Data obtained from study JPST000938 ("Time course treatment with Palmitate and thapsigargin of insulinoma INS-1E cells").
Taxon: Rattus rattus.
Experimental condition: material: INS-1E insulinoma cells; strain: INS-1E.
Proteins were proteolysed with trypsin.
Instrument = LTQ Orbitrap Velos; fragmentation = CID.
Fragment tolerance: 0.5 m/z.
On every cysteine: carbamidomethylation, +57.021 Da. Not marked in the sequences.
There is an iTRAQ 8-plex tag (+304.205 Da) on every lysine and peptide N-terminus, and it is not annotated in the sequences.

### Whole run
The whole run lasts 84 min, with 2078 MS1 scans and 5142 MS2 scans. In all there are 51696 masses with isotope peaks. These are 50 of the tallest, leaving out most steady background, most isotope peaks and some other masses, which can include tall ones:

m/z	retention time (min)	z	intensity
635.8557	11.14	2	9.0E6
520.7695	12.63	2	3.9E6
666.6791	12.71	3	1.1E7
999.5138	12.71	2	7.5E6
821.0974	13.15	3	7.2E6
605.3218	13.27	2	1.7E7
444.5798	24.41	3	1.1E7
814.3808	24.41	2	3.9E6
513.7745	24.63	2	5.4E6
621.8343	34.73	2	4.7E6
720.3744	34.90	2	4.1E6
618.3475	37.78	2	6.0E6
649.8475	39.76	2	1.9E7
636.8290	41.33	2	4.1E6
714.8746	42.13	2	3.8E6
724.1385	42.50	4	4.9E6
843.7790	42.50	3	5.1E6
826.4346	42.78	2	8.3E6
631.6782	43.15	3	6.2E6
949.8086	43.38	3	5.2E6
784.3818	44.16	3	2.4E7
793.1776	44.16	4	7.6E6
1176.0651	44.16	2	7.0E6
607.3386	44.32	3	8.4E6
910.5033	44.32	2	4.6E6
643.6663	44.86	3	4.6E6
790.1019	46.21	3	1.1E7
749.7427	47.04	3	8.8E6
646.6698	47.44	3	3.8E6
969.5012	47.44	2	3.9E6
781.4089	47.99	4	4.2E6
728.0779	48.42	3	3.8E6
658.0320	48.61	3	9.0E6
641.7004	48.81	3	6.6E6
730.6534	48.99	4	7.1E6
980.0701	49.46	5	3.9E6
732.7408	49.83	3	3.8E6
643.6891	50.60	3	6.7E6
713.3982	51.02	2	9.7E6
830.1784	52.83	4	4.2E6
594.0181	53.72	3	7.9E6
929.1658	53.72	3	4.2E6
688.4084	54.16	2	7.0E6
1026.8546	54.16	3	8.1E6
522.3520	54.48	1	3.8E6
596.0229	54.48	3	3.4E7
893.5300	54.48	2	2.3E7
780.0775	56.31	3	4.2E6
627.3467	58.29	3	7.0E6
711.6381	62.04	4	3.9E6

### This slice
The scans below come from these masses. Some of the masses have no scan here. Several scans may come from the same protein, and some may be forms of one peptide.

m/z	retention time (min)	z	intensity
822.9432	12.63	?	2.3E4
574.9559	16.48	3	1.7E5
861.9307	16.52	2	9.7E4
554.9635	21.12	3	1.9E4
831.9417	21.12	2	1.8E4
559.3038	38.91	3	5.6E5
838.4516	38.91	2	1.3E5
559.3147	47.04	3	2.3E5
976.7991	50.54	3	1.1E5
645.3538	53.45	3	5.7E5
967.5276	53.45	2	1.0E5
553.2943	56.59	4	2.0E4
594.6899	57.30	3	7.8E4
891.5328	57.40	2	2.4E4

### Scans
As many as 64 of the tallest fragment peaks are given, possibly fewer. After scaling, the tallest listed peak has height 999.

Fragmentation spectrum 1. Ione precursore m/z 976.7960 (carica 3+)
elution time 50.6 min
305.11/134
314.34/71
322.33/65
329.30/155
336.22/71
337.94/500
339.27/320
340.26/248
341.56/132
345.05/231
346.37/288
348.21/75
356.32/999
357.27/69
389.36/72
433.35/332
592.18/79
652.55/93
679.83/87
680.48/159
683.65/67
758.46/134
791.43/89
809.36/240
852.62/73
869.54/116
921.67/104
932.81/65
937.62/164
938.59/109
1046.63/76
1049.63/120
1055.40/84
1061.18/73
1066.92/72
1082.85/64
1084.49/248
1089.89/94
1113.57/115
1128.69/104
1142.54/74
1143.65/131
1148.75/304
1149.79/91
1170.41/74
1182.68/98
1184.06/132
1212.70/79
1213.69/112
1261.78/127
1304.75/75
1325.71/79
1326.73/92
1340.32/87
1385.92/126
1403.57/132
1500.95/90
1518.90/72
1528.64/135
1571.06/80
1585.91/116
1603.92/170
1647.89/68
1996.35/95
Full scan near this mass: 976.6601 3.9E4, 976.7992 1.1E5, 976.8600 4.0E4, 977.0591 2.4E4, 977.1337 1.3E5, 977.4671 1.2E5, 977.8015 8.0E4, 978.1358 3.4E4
Peptide candidates: {"QCTDQFGM(ox)DTVLVEDRM(ox)PLSHL": 0.99}
Source protein: FAM20 C-terminal domain-containing protein (Fam20b, A6ID16, Rattus norvegicus)
Peaks accounted for:
305.11/134 n/a
314.34/71 n/a
322.33/65 n/a
329.30/155 n/a
336.22/71 n/a
337.94/500 n/a
339.27/320 y3-17
340.26/248 n/a
341.56/132 n/a
345.05/231 n/a
346.37/288 n/a
348.21/75 n/a
356.32/999 y3
357.27/69 n/a
389.36/72 n/a
433.35/332 b1
592.18/79 n/a
652.55/93 n/a
679.83/87 n/a
680.48/159 n/a
683.65/67 n/a
758.46/134 n/a
791.43/89 b4-18
809.36/240 b4
852.62/73 y7-17
869.54/116 y7
921.67/104 n/a
932.81/65 n/a
937.62/164 b5
938.59/109 b5+i
1046.63/76 n/a
1049.63/120 n/a
1055.40/84 n/a
1061.18/73 n/a
1066.92/72 n/a
1082.85/64 n/a
1084.49/248 b6
1089.89/94 n/a
1113.57/115 y9
1128.69/104 n/a
1142.54/74 n/a
1143.65/131 n/a
1148.75/304 n/a
1149.79/91 n/a
1170.41/74 n/a
1182.68/98 n/a
1184.06/132 n/a
1212.70/79 y10
1213.69/112 n/a
1261.78/127 n/a
1304.75/75 n/a
1325.71/79 y11
1326.73/92 n/a
1340.32/87 n/a
1385.92/126 n/a
1403.57/132 b9
1500.95/90 n/a
1518.90/72 n/a
1528.64/135 n/a
1571.06/80 n/a
1585.91/116 n/a
1603.92/170 b11
1647.89/68 n/a
1996.35/95 n/a

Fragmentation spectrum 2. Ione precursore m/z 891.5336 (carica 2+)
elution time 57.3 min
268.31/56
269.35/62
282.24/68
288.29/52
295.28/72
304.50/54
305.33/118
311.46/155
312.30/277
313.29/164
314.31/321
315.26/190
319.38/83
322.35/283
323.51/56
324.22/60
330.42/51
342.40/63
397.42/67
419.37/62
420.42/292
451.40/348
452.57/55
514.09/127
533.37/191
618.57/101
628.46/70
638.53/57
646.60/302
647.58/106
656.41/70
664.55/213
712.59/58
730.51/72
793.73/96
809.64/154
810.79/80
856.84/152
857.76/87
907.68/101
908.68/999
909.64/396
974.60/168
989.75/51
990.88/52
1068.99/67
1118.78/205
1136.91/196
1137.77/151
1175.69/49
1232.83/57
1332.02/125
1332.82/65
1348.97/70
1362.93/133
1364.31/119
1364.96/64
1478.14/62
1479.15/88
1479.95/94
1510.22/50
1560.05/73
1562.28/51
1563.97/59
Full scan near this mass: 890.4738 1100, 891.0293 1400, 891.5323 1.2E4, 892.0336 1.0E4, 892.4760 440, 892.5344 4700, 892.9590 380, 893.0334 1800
Peptide candidates: {"DLLFDPLGGVK": 0.99}
Source protein: Zinc finger CCCH-type containing 7B (Zc3h7b, A0ABK0L6W0, Rattus norvegicus)
Peaks accounted for:
268.31/56 n/a
269.35/62 n/a
282.24/68 n/a
288.29/52 n/a
295.28/72 n/a
304.50/54 n/a
305.33/118 n/a
311.46/155 n/a
312.30/277 n/a
313.29/164 n/a
314.31/321 n/a
315.26/190 n/a
319.38/83 n/a
322.35/283 n/a
323.51/56 n/a
324.22/60 n/a
330.42/51 n/a
342.40/63 n/a
397.42/67 n/a
419.37/62 n/a
420.42/292 b1
451.40/348 y1
452.57/55 y1+i
514.09/127 n/a
533.37/191 b2
618.57/101 a3
628.46/70 b3-18
638.53/57 n/a
646.60/302 b3
647.58/106 n/a
656.41/70 n/a
664.55/213 y4
712.59/58 n/a
730.51/72 n/a
793.73/96 b4
809.64/154 n/a
810.79/80 n/a
856.84/152 n/a
857.76/87 n/a
907.68/101 n/a
908.68/999 b5
909.64/396 b5+i
974.60/168 n/a
989.75/51 y7
990.88/52 n/a
1068.99/67 n/a
1118.78/205 b7
1136.91/196 y8
1137.77/151 y8+i
1175.69/49 b8
1232.83/57 n/a
1332.02/125 b10
1332.82/65 b10+i
1348.97/70 n/a
1362.93/133 y10
1364.31/119 n/a
1364.96/64 n/a
1478.14/62 n/a
1479.15/88 n/a
1479.95/94 n/a
1510.22/50 n/a
1560.05/73 n/a
1562.28/51 n/a
1563.97/59 n/a

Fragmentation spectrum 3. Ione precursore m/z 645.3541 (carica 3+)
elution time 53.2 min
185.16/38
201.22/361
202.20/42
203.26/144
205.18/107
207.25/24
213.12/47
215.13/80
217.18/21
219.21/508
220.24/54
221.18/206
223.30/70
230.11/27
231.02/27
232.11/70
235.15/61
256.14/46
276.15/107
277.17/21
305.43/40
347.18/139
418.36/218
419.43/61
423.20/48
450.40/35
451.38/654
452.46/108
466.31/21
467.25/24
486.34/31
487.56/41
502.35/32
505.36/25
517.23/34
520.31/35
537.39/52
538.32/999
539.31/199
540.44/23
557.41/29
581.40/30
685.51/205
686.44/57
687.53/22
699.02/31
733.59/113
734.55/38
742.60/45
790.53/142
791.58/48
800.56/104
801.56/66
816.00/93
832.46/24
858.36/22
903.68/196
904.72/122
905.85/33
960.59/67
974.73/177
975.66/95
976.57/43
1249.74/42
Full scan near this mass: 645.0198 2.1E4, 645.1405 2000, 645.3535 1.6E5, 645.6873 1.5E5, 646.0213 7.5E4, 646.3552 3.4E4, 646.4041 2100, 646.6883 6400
Peptide candidates: {"ISDLGLACDFSK": 0.99}
Source protein: Beta-adrenergic receptor kinase 1 (Grk2, P26817, Rattus norvegicus) (or a close relative)
Peaks accounted for:
185.16/38 n/a
201.22/361 n/a
202.20/42 n/a
203.26/144 n/a
205.18/107 n/a
207.25/24 n/a
213.12/47 n/a
215.13/80 n/a
217.18/21 n/a
219.21/508 n/a
220.24/54 n/a
221.18/206 n/a
223.30/70 n/a
230.11/27 n/a
231.02/27 n/a
232.11/70 n/a
235.15/61 n/a
256.14/46 n/a
276.15/107 n/a
277.17/21 n/a
305.43/40 n/a
347.18/139 n/a
418.36/218 b1
419.43/61 b1+i
423.20/48 n/a
450.40/35 n/a
451.38/654 y1
452.46/108 n/a
466.31/21 n/a
467.25/24 n/a
486.34/31 n/a
487.56/41 n/a
502.35/32 n/a
505.36/25 b2
517.23/34 n/a
520.31/35 n/a
537.39/52 n/a
538.32/999 y2
539.31/199 y2+i
540.44/23 n/a
557.41/29 n/a
581.40/30 n/a
685.51/205 y3
686.44/57 y3+i
687.53/22 n/a
699.02/31 b10^2
733.59/113 b4 or b11-18^2
734.55/38 n/a
742.60/45 b11^2
790.53/142 b5
791.58/48 b5+i
800.56/104 y4
801.56/66 y4+i
816.00/93 n/a
832.46/24 n/a
858.36/22 n/a
903.68/196 b6
904.72/122 b6+i
905.85/33 n/a
960.59/67 y5
974.73/177 b7
975.66/95 b7+i
976.57/43 n/a
1249.74/42 b9

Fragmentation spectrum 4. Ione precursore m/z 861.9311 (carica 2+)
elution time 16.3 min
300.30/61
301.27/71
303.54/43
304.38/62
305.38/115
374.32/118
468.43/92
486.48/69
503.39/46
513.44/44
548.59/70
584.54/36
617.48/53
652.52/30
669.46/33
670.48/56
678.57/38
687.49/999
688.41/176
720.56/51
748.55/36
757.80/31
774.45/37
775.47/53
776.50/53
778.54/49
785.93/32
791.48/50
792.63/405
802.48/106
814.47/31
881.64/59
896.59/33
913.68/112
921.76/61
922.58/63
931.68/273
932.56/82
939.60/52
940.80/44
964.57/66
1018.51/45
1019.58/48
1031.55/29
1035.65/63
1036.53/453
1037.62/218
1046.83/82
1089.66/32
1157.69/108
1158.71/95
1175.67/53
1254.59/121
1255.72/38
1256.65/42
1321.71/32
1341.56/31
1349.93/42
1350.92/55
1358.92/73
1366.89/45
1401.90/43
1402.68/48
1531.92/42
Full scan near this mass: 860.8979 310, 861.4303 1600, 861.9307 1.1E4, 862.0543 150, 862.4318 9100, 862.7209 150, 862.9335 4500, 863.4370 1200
Peptide candidates: {"SREDEDALEQAR": 0.99}
Source protein: Bromodomain containing 4 (Brd4, D3ZGX8, Rattus norvegicus)
Peaks accounted for:
300.30/61 n/a
301.27/71 n/a
303.54/43 n/a
304.38/62 n/a
305.38/115 n/a
374.32/118 y3
468.43/92 n/a
486.48/69 y4-17
503.39/46 y4
513.44/44 n/a
548.59/70 b2
584.54/36 n/a
617.48/53 n/a
652.52/30 n/a
669.46/33 y6-18
670.48/56 y6-17
678.57/38 n/a
687.49/999 y6
688.41/176 y6+i
720.56/51 n/a
748.55/36 n/a
757.80/31 n/a
774.45/37 b4-18
775.47/53 b4-17
776.50/53 n/a
778.54/49 n/a
785.93/32 n/a
791.48/50 n/a
792.63/405 b4
802.48/106 y7
814.47/31 n/a
881.64/59 n/a
896.59/33 n/a
913.68/112 y8-18
921.76/61 b5
922.58/63 n/a
931.68/273 y8
932.56/82 y8+i
939.60/52 n/a
940.80/44 n/a
964.57/66 n/a
1018.51/45 b6-18
1019.58/48 b6-17
1031.55/29 n/a
1035.65/63 n/a
1036.53/453 b6
1037.62/218 b6+i
1046.83/82 y9
1089.66/32 b7-18
1157.69/108 y10-18
1158.71/95 y10-18+i
1175.67/53 y10
1254.59/121 n/a
1255.72/38 n/a
1256.65/42 n/a
1321.71/32 n/a
1341.56/31 n/a
1349.93/42 b9
1350.92/55 n/a
1358.92/73 n/a
1366.89/45 n/a
1401.90/43 n/a
1402.68/48 n/a
1531.92/42 b11-17

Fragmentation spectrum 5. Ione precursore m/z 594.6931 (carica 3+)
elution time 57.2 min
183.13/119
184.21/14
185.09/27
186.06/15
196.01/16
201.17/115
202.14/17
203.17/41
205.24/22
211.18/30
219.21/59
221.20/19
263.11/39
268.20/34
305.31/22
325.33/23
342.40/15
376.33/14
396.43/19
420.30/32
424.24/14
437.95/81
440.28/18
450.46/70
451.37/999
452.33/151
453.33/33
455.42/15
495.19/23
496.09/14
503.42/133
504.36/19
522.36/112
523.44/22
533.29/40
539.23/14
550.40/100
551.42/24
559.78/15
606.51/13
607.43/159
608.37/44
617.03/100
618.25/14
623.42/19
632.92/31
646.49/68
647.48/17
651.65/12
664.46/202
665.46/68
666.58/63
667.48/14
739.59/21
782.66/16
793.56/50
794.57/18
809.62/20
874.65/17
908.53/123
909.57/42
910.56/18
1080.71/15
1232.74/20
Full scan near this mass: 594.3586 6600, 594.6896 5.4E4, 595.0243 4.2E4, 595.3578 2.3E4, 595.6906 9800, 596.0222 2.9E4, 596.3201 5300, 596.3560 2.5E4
The same neutral mass as scan 2, in a different charge state and at about the same time. Recurring here: scan 2's b1, b4, b5, y1 and y4.
Peptide candidates: {"DLLFDPLGGVK": 0.99}
Source protein: Zinc finger CCCH-type containing 7B (Zc3h7b, A0ABK0L6W0, Rattus norvegicus)
Peaks accounted for:
183.13/119 n/a
184.21/14 n/a
185.09/27 n/a
186.06/15 n/a
196.01/16 n/a
201.17/115 n/a
202.14/17 n/a
203.17/41 n/a
205.24/22 n/a
211.18/30 n/a
219.21/59 n/a
221.20/19 n/a
263.11/39 n/a
268.20/34 n/a
305.31/22 n/a
325.33/23 n/a
342.40/15 n/a
376.33/14 n/a
396.43/19 n/a
420.30/32 b1
424.24/14 n/a
437.95/81 y6^2
440.28/18 n/a
450.46/70 n/a
451.37/999 y1
452.33/151 y1+i
453.33/33 n/a
455.42/15 n/a
495.19/23 n/a
496.09/14 n/a
503.42/133 b6^2
504.36/19 n/a
522.36/112 n/a
523.44/22 n/a
533.29/40 n/a
539.23/14 n/a
550.40/100 y2
551.42/24 y2+i
559.78/15 n/a
606.51/13 n/a
607.43/159 y3
608.37/44 y3+i
617.03/100 b9^2
618.25/14 n/a
623.42/19 n/a
632.92/31 n/a
646.49/68 n/a
647.48/17 n/a
651.65/12 n/a
664.46/202 y4
665.46/68 y4+i
666.58/63 n/a
667.48/14 n/a
739.59/21 n/a
782.66/16 n/a
793.56/50 b4
794.57/18 b4+i
809.62/20 n/a
874.65/17 n/a
908.53/123 b5
909.57/42 b5+i
910.56/18 n/a
1080.71/15 n/a
1232.74/20 b9

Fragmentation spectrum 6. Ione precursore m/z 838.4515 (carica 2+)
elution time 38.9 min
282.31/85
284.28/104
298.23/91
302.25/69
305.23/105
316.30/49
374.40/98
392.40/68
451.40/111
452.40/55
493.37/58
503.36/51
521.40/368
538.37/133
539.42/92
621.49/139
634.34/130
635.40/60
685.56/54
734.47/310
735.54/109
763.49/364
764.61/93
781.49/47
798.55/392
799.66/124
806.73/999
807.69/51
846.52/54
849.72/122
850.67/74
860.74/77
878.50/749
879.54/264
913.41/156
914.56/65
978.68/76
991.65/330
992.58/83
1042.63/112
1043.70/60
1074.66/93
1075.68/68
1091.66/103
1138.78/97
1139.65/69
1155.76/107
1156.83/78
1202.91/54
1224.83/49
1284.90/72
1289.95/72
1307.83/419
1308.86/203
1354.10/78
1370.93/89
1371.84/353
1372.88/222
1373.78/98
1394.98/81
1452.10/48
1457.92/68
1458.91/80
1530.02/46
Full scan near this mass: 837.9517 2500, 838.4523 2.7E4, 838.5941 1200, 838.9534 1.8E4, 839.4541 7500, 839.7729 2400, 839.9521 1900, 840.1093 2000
Peptide candidates: {"SELEDIM(ox)SK": 0.99}
Source protein: Phosphatidylinositol 3,4,5-trisphosphate-dependent Rac exchanger 1 protein (Prex1, A0A8I6GLR6, Rattus norvegicus)
Peaks accounted for:
282.31/85 n/a
284.28/104 n/a
298.23/91 n/a
302.25/69 n/a
305.23/105 n/a
316.30/49 n/a
374.40/98 n/a
392.40/68 b1
451.40/111 y1
452.40/55 n/a
493.37/58 a2
503.36/51 b2-18
521.40/368 b2
538.37/133 y2
539.42/92 n/a
621.49/139 n/a
634.34/130 b3
635.40/60 b3+i
685.56/54 y3
734.47/310 n/a
735.54/109 n/a
763.49/364 b4
764.61/93 b4+i
781.49/47 y4-17
798.55/392 y4
799.66/124 y4+i
806.73/999 n/a
807.69/51 n/a
846.52/54 n/a
849.72/122 n/a
850.67/74 n/a
860.74/77 n/a
878.50/749 b5
879.54/264 b5+i
913.41/156 n/a
914.56/65 n/a
978.68/76 n/a
991.65/330 b6
992.58/83 b6+i
1042.63/112 y6
1043.70/60 y6+i
1074.66/93 n/a
1075.68/68 n/a
1091.66/103 n/a
1138.78/97 b7
1139.65/69 b7+i
1155.76/107 y7
1156.83/78 y7+i
1202.91/54 n/a
1224.83/49 n/a
1284.90/72 n/a
1289.95/72 n/a
1307.83/419 n/a
1308.86/203 n/a
1354.10/78 n/a
1370.93/89 n/a
1371.84/353 n/a
1372.88/222 n/a
1373.78/98 n/a
1394.98/81 n/a
1452.10/48 n/a
1457.92/68 n/a
1458.91/80 n/a
1530.02/46 n/a

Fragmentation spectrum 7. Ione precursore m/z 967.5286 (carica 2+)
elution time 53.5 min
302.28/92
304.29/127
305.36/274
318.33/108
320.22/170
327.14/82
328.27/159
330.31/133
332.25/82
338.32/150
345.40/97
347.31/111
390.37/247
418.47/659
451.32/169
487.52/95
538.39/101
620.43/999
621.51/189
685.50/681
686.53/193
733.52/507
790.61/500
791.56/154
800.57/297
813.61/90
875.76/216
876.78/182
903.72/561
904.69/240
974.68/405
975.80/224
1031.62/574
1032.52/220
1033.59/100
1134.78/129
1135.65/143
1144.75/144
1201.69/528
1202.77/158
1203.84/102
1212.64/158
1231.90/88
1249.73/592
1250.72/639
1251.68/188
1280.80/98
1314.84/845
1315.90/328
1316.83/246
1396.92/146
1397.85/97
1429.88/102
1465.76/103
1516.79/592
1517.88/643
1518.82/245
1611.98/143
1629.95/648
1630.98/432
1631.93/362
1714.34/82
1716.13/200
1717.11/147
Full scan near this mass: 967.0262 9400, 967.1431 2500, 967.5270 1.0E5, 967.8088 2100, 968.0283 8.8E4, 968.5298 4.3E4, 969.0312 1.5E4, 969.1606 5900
The same neutral mass as scan 3, at another charge and at about the same time. Shared peaks include that scan's b5, b6, b7, b9, y1, y2, y3 and y4.
Peptide candidates: {"ISDLGLACDFSK": 0.99}
Source protein: Beta-adrenergic receptor kinase 1 (Grk2, P26817, Rattus norvegicus) (or a close relative)
Peaks accounted for:
302.28/92 n/a
304.29/127 n/a
305.36/274 n/a
318.33/108 n/a
320.22/170 n/a
327.14/82 n/a
328.27/159 n/a
330.31/133 n/a
332.25/82 n/a
338.32/150 n/a
345.40/97 n/a
347.31/111 n/a
390.37/247 a1
418.47/659 b1
451.32/169 y1
487.52/95 b2-18
538.39/101 y2
620.43/999 b3
621.51/189 b3+i
685.50/681 y3
686.53/193 y3+i
733.52/507 b4
790.61/500 b5
791.56/154 b5+i
800.57/297 y4
813.61/90 n/a
875.76/216 n/a
876.78/182 n/a
903.72/561 b6
904.69/240 b6+i
974.68/405 b7
975.80/224 b7+i
1031.62/574 y6
1032.52/220 y6+i
1033.59/100 n/a
1134.78/129 b8
1135.65/143 n/a
1144.75/144 y7
1201.69/528 y8
1202.77/158 y8+i
1203.84/102 n/a
1212.64/158 n/a
1231.90/88 n/a
1249.73/592 b9
1250.72/639 n/a
1251.68/188 n/a
1280.80/98 n/a
1314.84/845 y9
1315.90/328 y9+i
1316.83/246 n/a
1396.92/146 b10
1397.85/97 b10+i
1429.88/102 y10
1465.76/103 b11-18
1516.79/592 y11
1517.88/643 y11+i
1518.82/245 n/a
1611.98/143 n/a
1629.95/648 n/a
1630.98/432 n/a
1631.93/362 n/a
1714.34/82 n/a
1716.13/200 n/a
1717.11/147 n/a

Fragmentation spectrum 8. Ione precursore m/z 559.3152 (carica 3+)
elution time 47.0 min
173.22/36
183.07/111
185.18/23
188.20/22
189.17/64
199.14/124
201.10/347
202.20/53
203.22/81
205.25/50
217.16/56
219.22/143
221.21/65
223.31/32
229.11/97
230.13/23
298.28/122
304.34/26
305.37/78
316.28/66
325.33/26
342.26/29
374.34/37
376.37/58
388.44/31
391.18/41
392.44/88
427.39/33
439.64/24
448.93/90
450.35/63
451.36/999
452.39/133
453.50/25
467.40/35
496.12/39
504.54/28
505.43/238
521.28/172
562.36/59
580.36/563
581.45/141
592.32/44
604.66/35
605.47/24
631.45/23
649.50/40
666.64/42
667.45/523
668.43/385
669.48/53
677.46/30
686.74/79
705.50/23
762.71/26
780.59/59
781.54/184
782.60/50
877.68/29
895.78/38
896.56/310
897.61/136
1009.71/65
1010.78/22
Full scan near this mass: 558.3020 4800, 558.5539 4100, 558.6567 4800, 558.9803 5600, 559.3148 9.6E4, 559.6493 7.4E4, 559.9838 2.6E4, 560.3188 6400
Peptide candidates: {"SEFIDLSEK": 0.99}
Source protein: DNA-directed RNA polymerase I subunit RPA2 (Polr1b, O54888, Rattus norvegicus)
Peaks accounted for:
173.22/36 n/a
183.07/111 n/a
185.18/23 n/a
188.20/22 n/a
189.17/64 n/a
199.14/124 n/a
201.10/347 n/a
202.20/53 n/a
203.22/81 n/a
205.25/50 n/a
217.16/56 n/a
219.22/143 n/a
221.21/65 n/a
223.31/32 n/a
229.11/97 n/a
230.13/23 n/a
298.28/122 n/a
304.34/26 n/a
305.37/78 n/a
316.28/66 n/a
325.33/26 n/a
342.26/29 n/a
374.34/37 n/a
376.37/58 n/a
388.44/31 n/a
391.18/41 n/a
392.44/88 b1
427.39/33 n/a
439.64/24 n/a
448.93/90 b5^2
450.35/63 n/a
451.36/999 y1
452.39/133 y1+i
453.50/25 n/a
467.40/35 n/a
496.12/39 n/a
504.54/28 n/a
505.43/238 n/a
521.28/172 b2
562.36/59 n/a
580.36/563 y2
581.45/141 y2+i
592.32/44 n/a
604.66/35 n/a
605.47/24 n/a
631.45/23 n/a
649.50/40 y3-18
666.64/42 n/a
667.45/523 y3
668.43/385 n/a
669.48/53 n/a
677.46/30 n/a
686.74/79 n/a
705.50/23 n/a
762.71/26 n/a
780.59/59 y4
781.54/184 b4
782.60/50 b4+i
877.68/29 n/a
895.78/38 n/a
896.56/310 b5
897.61/136 b5+i
1009.71/65 b6
1010.78/22 b6+i

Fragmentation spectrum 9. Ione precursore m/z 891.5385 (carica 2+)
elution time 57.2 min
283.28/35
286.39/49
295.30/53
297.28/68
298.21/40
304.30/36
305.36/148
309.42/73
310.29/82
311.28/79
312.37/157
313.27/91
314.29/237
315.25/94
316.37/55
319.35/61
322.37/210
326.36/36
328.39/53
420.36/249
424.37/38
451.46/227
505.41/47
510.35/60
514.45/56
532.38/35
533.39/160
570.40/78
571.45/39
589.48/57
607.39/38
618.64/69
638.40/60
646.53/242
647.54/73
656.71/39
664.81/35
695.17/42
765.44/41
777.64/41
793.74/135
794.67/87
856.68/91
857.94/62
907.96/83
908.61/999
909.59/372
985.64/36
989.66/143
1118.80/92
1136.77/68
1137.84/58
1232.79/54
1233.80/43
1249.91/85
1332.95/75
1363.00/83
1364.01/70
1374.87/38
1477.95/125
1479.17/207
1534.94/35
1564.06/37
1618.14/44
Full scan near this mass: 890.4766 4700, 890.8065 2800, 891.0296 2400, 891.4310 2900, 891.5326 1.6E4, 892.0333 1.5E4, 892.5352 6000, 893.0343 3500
Same neutral mass as scan 5, at another charge and at about the same time. Shared peaks include that scan's b1, b4, b5, b9, y1 and y3.
Peptide candidates: {"DLLFDPLGGVK": 0.90}
Source protein: Zinc finger CCCH-type containing 7B (Zc3h7b, A0ABK0L6W0, Rattus norvegicus)
Peaks accounted for:
283.28/35 n/a
286.39/49 n/a
295.30/53 n/a
297.28/68 n/a
298.21/40 n/a
304.30/36 n/a
305.36/148 n/a
309.42/73 n/a
310.29/82 n/a
311.28/79 n/a
312.37/157 n/a
313.27/91 n/a
314.29/237 n/a
315.25/94 n/a
316.37/55 n/a
319.35/61 n/a
322.37/210 n/a
326.36/36 n/a
328.39/53 n/a
420.36/249 b1
424.37/38 n/a
451.46/227 y1
505.41/47 a2
510.35/60 n/a
514.45/56 n/a
532.38/35 n/a
533.39/160 b2
570.40/78 n/a
571.45/39 n/a
589.48/57 y3-18
607.39/38 y3
618.64/69 a3
638.40/60 n/a
646.53/242 b3
647.54/73 n/a
656.71/39 n/a
664.81/35 n/a
695.17/42 n/a
765.44/41 n/a
777.64/41 y5
793.74/135 b4
794.67/87 b4+i
856.68/91 y6-18
857.94/62 n/a
907.96/83 n/a
908.61/999 b5
909.59/372 b5+i
985.64/36 n/a
989.66/143 y7
1118.80/92 b7
1136.77/68 y8
1137.84/58 y8+i
1232.79/54 b9
1233.80/43 b9+i
1249.91/85 y9
1332.95/75 n/a
1363.00/83 y10
1364.01/70 y10+i
1374.87/38 n/a
1477.95/125 n/a
1479.17/207 n/a
1534.94/35 n/a
1564.06/37 n/a
1618.14/44 n/a

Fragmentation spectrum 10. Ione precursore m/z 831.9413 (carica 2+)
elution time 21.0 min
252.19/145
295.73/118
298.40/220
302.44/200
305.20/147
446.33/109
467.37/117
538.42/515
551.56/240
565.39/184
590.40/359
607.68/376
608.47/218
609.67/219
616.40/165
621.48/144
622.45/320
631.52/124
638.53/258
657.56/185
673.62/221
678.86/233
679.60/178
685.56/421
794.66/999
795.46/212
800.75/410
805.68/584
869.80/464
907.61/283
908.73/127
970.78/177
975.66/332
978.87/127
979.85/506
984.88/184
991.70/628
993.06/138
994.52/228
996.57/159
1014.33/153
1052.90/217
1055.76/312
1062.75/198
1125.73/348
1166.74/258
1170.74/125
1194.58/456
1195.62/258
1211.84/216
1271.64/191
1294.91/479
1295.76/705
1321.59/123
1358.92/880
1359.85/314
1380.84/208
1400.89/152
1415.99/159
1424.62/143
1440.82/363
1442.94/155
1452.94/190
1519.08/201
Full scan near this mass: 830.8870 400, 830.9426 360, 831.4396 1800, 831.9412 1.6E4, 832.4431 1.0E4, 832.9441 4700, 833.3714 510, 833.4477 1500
Peptide candidates: {"STDADLAM(ox)SK": 0.99}
Source protein: Bridging integrator 3 (Bin3, Q68FW8, Rattus norvegicus)
Peaks accounted for:
252.19/145 n/a
295.73/118 n/a
298.40/220 n/a
302.44/200 n/a
305.20/147 n/a
446.33/109 n/a
467.37/117 n/a
538.42/515 y2
551.56/240 n/a
565.39/184 n/a
590.40/359 b3-18
607.68/376 n/a
608.47/218 b3
609.67/219 n/a
616.40/165 n/a
621.48/144 n/a
622.45/320 n/a
631.52/124 n/a
638.53/258 n/a
657.56/185 n/a
673.62/221 n/a
678.86/233 n/a
679.60/178 b4
685.56/421 y3
794.66/999 b5
795.46/212 n/a
800.75/410 n/a
805.68/584 n/a
869.80/464 y5
907.61/283 b6
908.73/127 b6+i
970.78/177 n/a
975.66/332 n/a
978.87/127 n/a
979.85/506 n/a
984.88/184 n/a
991.70/628 n/a
993.06/138 n/a
994.52/228 n/a
996.57/159 n/a
1014.33/153 n/a
1052.90/217 n/a
1055.76/312 y7
1062.75/198 n/a
1125.73/348 b8
1166.74/258 n/a
1170.74/125 y8
1194.58/456 n/a
1195.62/258 n/a
1211.84/216 n/a
1271.64/191 n/a
1294.91/479 n/a
1295.76/705 n/a
1321.59/123 n/a
1358.92/880 n/a
1359.85/314 n/a
1380.84/208 n/a
1400.89/152 n/a
1415.99/159 n/a
1424.62/143 n/a
1440.82/363 n/a
1442.94/155 n/a
1452.94/190 n/a
1519.08/201 n/a

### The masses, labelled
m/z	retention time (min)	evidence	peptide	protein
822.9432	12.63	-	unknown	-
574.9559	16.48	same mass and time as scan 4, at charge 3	SREDEDALEQAR	Brd4
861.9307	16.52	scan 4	SREDEDALEQAR	Brd4
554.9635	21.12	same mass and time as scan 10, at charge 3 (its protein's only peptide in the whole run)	STDADLAM(ox)SK	Bin3 (rests on one peptide)
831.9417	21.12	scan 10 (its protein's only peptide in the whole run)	STDADLAM(ox)SK	Bin3 (rests on one peptide)
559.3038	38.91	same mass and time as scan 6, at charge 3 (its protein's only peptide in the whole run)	SELEDIM(ox)SK	Prex1 (rests on one peptide)
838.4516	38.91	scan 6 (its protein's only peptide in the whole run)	SELEDIM(ox)SK	Prex1 (rests on one peptide)
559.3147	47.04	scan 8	SEFIDLSEK	Polr1b
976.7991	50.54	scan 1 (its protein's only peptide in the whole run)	QCTDQFGM(ox)DTVLVEDRM(ox)PLSHL	Fam20b (rests on one peptide)
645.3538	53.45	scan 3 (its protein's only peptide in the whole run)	ISDLGLACDFSK	Grk2 (or a close relative) (rests on one peptide)
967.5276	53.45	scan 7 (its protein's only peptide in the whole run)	ISDLGLACDFSK	Grk2 (or a close relative) (rests on one peptide)
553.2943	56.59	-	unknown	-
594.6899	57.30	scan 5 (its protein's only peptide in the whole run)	DLLFDPLGGVK	Zc3h7b (rests on one peptide)
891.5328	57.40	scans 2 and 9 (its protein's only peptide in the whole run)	DLLFDPLGGVK	Zc3h7b (rests on one peptide)